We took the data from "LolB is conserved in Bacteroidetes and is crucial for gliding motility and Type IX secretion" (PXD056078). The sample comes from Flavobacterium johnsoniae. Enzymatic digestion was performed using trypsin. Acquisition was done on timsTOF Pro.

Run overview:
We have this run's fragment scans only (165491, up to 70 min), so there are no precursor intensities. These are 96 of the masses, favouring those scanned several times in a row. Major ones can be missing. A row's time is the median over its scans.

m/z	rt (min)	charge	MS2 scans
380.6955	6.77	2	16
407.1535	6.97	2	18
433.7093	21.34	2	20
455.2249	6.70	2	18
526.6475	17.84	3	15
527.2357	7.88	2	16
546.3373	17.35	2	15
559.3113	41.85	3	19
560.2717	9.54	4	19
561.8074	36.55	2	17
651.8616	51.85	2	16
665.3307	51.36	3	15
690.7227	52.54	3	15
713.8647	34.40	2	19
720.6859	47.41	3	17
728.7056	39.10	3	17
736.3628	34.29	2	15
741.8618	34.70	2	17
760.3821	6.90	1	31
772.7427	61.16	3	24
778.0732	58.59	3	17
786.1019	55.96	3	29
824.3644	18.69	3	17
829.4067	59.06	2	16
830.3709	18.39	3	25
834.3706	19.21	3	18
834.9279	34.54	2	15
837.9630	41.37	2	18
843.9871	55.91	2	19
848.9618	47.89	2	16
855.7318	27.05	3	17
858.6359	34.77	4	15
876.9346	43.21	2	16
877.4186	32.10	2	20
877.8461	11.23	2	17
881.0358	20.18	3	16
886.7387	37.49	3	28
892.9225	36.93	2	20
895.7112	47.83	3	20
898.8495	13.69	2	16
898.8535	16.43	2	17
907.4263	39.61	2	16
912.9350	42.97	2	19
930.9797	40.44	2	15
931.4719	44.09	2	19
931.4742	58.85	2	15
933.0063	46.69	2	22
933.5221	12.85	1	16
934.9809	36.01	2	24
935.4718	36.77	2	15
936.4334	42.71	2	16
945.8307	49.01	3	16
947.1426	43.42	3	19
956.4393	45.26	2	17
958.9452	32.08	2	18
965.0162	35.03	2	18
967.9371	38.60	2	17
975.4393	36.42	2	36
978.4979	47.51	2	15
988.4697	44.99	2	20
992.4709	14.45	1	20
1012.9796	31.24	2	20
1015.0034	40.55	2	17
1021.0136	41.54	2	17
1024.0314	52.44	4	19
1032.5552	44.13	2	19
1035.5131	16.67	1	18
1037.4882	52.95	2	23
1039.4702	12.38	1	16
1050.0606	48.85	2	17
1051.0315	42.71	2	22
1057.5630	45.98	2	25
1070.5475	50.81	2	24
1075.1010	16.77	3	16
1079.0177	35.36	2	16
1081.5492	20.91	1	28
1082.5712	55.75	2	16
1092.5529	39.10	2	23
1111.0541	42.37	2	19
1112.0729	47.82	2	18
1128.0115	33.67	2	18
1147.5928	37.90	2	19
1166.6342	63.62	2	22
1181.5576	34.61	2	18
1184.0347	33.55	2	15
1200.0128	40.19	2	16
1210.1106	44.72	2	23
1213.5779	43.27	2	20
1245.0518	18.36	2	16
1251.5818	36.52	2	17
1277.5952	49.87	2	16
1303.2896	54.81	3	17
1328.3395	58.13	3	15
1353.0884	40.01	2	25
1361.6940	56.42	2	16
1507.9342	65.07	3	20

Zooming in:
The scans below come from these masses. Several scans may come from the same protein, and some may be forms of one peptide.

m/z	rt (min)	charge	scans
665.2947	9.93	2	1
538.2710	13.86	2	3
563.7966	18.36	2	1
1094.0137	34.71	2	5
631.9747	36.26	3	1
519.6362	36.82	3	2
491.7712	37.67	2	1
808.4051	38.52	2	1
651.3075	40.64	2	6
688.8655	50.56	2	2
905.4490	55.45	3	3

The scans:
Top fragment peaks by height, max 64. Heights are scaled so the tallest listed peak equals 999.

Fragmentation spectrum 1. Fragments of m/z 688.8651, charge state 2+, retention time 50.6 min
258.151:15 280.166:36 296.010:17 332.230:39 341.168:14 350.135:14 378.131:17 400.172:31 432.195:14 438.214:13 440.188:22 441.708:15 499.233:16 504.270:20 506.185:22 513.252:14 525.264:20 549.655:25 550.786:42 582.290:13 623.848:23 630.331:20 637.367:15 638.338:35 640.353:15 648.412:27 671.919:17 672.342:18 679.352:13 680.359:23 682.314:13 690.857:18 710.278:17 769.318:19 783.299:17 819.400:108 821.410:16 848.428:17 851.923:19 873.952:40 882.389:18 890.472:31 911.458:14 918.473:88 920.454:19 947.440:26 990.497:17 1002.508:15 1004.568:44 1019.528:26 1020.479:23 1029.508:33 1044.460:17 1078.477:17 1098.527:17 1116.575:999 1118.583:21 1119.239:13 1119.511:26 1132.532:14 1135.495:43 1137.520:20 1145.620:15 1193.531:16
Fragment ions: y4 525.264 | y5 672.342 | p-NH3^2 680.359 | y6 819.400 | y7 918.473 | y8-NH3 1002.508 | y8 1019.528 | y9 1116.575
Suggested sequence: LFPTVFFSYQK
Posterior probability: 99%
From: TonB-dependent receptor (Fjoh_2098, A5FI41)

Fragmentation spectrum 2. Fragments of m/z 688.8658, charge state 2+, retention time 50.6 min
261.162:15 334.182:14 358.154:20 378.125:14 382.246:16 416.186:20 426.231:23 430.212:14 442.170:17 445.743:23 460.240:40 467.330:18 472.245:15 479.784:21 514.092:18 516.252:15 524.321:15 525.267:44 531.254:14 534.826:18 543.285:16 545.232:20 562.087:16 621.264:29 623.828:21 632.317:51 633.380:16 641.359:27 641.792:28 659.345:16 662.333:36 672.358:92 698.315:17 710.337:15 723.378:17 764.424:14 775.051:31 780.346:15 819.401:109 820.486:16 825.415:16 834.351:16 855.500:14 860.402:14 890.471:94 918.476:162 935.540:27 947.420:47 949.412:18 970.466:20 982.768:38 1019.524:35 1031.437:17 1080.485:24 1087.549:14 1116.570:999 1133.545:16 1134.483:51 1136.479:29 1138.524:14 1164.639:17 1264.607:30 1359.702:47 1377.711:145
Same precursor as scan 1 and at about the same time. Recurring here: scan 1's y4, y6, y7, y8 and y9.
Fragment ions: b2 261.162 | y4 525.267 | y10^2 632.317 | y6 819.401 | y7 918.476 | y8 1019.524 | y9 1116.570
Suggested sequence: LFPTVFFSYQK
Posterior probability: 99%
From: TonB-dependent receptor (Fjoh_2098, A5FI41)

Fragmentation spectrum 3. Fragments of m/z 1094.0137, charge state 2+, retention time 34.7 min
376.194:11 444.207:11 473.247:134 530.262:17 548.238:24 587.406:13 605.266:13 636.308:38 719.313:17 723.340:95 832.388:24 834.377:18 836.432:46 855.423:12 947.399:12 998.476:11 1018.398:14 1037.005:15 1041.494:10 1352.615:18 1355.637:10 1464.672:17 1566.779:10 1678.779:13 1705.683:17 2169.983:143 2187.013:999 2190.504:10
Fragment ions: y3 376.194 | int. SEIN 444.207 | y4 473.247 | b5 548.238 | y5 636.308 | b7 719.313 | y6 723.340 | b8 832.388 | y7 836.432 | y11 1355.637 | b13 1464.672 | p 2187.013
Suggested sequence: MSSEINGINQNYISYPSNR
Posterior probability: 90%
From: TonB-dependent receptor (Fjoh_2098, A5FI41)

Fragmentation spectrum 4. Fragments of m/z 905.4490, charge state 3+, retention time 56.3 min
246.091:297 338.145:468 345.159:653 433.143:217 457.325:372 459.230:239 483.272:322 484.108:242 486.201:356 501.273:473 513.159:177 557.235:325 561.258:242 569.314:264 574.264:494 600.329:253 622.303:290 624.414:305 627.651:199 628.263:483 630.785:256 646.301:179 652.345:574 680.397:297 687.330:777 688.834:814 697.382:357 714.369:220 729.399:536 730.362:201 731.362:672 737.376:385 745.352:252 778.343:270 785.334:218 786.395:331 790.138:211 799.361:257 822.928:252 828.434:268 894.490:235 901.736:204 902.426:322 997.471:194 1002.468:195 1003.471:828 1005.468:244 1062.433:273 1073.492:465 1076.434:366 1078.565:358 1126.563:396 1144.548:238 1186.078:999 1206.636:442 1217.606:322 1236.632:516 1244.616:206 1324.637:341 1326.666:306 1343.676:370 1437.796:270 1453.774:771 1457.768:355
Fragment ions: no ion series assigned
Suggested sequence: unidentified
Some peaks fit a peptide that may have been co-isolated: NMVTGAAQMDGAILVVAATDGPMPQTR (3+), giving b2 246.091 | b3 345.159 | b6 574.264 | y7 786.395 | y9 1002.468 | y11 1144.548

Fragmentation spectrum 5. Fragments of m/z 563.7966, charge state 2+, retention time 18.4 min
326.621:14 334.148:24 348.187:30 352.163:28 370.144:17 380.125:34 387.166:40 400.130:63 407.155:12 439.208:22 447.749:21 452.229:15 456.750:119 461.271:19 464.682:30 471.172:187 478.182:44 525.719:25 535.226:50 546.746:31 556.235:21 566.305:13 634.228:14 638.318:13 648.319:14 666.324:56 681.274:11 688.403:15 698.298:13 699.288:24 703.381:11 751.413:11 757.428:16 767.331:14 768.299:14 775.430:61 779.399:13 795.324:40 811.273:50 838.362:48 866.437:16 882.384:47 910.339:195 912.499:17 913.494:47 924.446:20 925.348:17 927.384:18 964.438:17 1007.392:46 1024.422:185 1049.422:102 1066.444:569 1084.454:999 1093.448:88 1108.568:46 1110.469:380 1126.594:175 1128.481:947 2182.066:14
Fragment ions: b3-H2O 334.148 | y3 348.187 | b3 352.163 | y8-H2O^2 447.749 | y8^2 456.750 | y4 461.271 | b5-H2O 535.226 | b6-H2O 648.319 | b6 666.324 | y6 688.403 | a7 751.413 | y7-H2O 757.428 | y7 775.430 | b7 779.399 | b8 866.437 | y8 912.499 | p 1126.594
Suggested sequence: DVHSNLLSNK
Posterior probability: 90%
From: TonB-dependent receptor (Fjoh_2098, A5FI41)

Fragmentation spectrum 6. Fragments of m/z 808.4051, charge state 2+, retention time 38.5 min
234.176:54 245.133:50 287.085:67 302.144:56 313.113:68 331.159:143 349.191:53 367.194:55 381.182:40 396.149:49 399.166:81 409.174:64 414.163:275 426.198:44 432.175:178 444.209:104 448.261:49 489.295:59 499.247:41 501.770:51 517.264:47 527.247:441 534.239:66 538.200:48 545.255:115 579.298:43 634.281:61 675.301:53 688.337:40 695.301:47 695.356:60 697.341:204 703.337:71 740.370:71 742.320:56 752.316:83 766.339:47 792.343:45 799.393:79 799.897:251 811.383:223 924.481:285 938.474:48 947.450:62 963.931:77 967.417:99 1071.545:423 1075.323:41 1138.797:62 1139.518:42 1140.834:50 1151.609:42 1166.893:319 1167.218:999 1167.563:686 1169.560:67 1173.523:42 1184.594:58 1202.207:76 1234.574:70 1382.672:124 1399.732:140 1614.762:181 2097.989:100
Fragment ions: b3-H2O 313.113 | y3-NH3 331.159 | b4-H2O 414.163 | b4 432.175 | int. DNTL 444.209 | y5-NH3 517.264 | b5-H2O 527.247 | b5 545.255 | b6-NH3 675.301 | y6 697.341 | p-H2O^2 799.393 | p-NH3^2 799.897 | y7 811.383 | y8 924.481 | y9 1071.545 | b10 1169.560 | y12-NH3 1382.672 | y12 1399.732
Suggested sequence: TDNTLFLNYSVSNK
Posterior probability: 99%
From: TonB-dependent receptor (Fjoh_2098, A5FI41)

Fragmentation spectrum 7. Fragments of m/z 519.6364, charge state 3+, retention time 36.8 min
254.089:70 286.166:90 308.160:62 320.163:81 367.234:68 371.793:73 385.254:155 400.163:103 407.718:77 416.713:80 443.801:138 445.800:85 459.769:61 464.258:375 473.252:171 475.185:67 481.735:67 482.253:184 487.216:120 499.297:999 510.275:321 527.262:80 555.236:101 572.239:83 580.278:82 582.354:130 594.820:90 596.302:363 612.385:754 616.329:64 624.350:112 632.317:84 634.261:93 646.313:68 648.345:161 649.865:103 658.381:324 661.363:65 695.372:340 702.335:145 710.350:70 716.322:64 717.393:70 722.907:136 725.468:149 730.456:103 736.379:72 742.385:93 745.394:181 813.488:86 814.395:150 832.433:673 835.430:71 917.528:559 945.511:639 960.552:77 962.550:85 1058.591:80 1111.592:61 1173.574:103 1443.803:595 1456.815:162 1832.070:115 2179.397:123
Fragment ions: y3 385.254 | b7-H2O^2 407.718 | b7^2 416.713 | b8-H2O^2 464.258 | b8^2 473.252 | y4 499.297 | y5 612.385 | y11-NH3^2 649.865 | y11^2 658.381 | y6 725.468 | b6 745.394 | b7 832.433 | b8 945.511 | b9 1058.591 | y12 1443.803
Suggested sequence: IQRPSYSLLNPLR
Posterior probability: 99%
From: TonB-dependent receptor (Fjoh_2098, A5FI41)

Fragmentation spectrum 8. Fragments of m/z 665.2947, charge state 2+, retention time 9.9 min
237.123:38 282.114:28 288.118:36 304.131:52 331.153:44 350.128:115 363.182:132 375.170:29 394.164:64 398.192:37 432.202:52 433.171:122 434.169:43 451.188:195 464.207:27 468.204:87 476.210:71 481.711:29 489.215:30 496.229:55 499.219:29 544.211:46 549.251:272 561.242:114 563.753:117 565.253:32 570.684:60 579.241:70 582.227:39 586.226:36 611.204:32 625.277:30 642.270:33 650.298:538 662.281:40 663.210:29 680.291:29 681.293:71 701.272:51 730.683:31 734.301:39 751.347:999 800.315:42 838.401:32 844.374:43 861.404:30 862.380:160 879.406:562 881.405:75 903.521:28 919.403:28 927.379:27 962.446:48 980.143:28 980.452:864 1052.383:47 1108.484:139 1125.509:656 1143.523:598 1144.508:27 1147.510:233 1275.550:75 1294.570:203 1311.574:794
Fragment ions: int. TGE 288.118 | y3 363.182 | int. EYT 394.164 | b4-H2O 433.171 | b4 451.188 | y5 549.251 | y10-NH3^2 563.753 | b5 579.241 | y6 650.298 | b6-H2O 662.281 | b6 680.291 | y7 751.347 | y8-H2O 861.404 | y8-NH3 862.380 | y8 879.406 | y9-H2O 962.446 | y9 980.452 | y10-H2O 1125.509 | y10 1143.523
Suggested sequence: GEYTQTTGESEK
Posterior probability: 99%
From: TonB-dependent receptor (Fjoh_2098, A5FI41)

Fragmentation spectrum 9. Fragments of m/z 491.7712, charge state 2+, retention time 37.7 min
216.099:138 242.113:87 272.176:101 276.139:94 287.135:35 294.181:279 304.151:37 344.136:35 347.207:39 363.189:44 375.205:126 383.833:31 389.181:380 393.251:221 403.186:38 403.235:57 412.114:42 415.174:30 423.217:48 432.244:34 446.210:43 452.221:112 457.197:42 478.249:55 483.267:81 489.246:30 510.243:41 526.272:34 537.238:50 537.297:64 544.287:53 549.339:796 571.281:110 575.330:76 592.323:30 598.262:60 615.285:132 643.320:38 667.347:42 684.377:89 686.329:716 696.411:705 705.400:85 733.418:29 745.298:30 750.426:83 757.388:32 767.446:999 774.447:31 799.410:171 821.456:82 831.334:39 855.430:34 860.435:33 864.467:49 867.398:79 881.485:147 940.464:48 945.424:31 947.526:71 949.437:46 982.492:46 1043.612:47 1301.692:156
Fragment ions: b2 216.099 | b3 287.135 | y2 294.181 | int. AFGV 375.205 | y3 393.251 | int. FGVV 403.235 | y5 549.339 | y6 696.411 | y7-NH3 750.426 | y7 767.446 | y8-NH3 864.467 | y8 881.485
Suggested sequence: TNAFGVVFK
Posterior probability: 99%
From: TonB-dependent receptor (Fjoh_2098, A5FI41)

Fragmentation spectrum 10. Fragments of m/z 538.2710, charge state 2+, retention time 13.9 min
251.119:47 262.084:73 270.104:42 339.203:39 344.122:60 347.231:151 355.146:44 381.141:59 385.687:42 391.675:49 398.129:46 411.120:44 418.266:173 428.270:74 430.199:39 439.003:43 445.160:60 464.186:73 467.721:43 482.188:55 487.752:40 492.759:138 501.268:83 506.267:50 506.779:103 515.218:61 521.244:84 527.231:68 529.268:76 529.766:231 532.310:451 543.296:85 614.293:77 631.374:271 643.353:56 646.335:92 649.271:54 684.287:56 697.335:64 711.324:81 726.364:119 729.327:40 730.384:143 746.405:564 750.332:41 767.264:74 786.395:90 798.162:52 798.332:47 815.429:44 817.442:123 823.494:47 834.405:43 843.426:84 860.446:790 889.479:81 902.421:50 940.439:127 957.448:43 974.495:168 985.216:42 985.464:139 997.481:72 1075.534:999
Fragment ions: int. NND 344.122 | y3 347.231 | y4 418.266 | b4 445.160 | y9^2 487.752 | p-H2O^2 529.268 | p-NH3^2 529.766 | y5 532.310 | y6 631.374 | b7 729.327 | y7 746.405 | b8-H2O 798.332 | y8-NH3 843.426 | y8 860.446 | y9-NH3 957.448 | y9 974.495 | p 1075.534
Suggested sequence: TNNDVNASLK
Posterior probability: 99%
From: TonB-dependent receptor (Fjoh_2098, A5FI41)

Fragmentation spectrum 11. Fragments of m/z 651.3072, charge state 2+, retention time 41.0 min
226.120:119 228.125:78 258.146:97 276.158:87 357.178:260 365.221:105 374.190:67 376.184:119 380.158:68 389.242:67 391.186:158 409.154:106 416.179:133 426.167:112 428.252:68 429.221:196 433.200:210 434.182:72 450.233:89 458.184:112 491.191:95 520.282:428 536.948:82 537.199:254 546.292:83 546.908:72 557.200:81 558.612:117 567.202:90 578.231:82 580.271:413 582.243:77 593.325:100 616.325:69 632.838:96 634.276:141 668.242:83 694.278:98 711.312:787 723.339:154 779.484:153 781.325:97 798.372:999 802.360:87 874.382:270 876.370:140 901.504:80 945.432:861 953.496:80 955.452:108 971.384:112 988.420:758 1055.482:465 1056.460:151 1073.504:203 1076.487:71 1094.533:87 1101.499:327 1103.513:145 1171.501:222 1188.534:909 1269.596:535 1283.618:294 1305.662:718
Fragment ions: y3 376.184 | int. NYM 409.154 | y4-NH3 416.179 | b4 428.252 | y4 433.200 | y5 580.271 | y6-NH3 694.278 | y6 711.312 | y7 874.382 | y8-NH3 971.384 | y8 988.420 | y9 1101.499 | y10-NH3 1171.501 | y10 1188.534
Suggested sequence: ISLNYMFGNDK
Posterior probability: 90%
From: TonB-dependent receptor (Fjoh_2098, A5FI41)
Likely co-fragmented peptide: IDQFYDMIEK (2+), giving b3 357.178 | y3 389.242 | y4 520.282 | y6 798.372 | y7 945.432

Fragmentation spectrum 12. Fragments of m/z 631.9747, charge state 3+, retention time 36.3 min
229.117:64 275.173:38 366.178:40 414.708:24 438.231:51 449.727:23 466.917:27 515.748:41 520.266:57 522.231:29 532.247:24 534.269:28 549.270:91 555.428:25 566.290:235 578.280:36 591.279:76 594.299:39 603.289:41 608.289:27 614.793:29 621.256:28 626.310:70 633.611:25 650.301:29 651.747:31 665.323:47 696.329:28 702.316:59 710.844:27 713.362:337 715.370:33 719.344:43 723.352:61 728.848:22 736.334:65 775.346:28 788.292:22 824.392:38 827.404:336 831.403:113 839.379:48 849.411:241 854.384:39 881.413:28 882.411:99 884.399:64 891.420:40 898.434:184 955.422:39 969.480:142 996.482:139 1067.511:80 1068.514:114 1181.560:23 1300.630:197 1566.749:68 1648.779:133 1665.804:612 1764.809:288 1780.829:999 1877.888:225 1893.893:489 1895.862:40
Fragment ions: b2 229.117 | y3 275.173 | int. VEH 366.178 | y4 438.231 | y8^2 449.727 | b10^2 534.269 | y5-NH3 549.270 | y5 566.290 | b11^2 591.279 | b5 594.299 | p-NH3^3 626.310 | y6-NH3 696.329 | y13-NH3^2 710.844 | y6 713.362 | y13^2 719.344 | b13^2 728.848 | y14-NH3^2 775.346 | y15-H2O^2 824.392 | y7 827.404 | b8-H2O 831.403 | b8 849.411 | y8-NH3 881.413 | y16-NH3^2 882.411 | y8 898.434 | b9 996.482 | b10 1067.511 | b11 1181.560 | y12 1300.630 | y14 1566.749 | y15-NH3 1648.779 | y15 1665.804 | y16 1780.829
Suggested sequence: IDVEHPSAFANFQYGAK
Posterior probability: 99%
From: TonB-dependent receptor (Fjoh_2098, A5FI41)

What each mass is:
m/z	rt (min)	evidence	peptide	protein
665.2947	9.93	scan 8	GEYTQTTGESEK	TonB-dependent receptor (A5FI41)
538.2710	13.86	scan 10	TNNDVNASLK	TonB-dependent receptor (A5FI41)
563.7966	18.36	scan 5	DVHSNLLSNK	TonB-dependent receptor (A5FI41)
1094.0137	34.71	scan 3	MSSEINGINQNYISYPSNR	TonB-dependent receptor (A5FI41)
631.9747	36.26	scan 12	IDVEHPSAFANFQYGAK	TonB-dependent receptor (A5FI41)
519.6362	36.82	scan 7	IQRPSYSLLNPLR	TonB-dependent receptor (A5FI41)
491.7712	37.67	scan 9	TNAFGVVFK	TonB-dependent receptor (A5FI41)
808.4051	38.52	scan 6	TDNTLFLNYSVSNK	TonB-dependent receptor (A5FI41)
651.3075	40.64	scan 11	ISLNYMFGNDK	TonB-dependent receptor (A5FI41)
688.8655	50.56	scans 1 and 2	LFPTVFFSYQK	TonB-dependent receptor (A5FI41)
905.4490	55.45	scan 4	no label	-

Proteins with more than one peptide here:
- Scans 1, 2, 3, 5, 6, 7, 8, 9, 10, 11 and 12: 10 peptides of TonB-dependent receptor (Fjoh_2098, A5FI41). These scans cover residues 385-394, 423-439, 498-509, 521-531, 545-557, 600-608, 645-668, 744-762 and 766-776 of its 794 residues.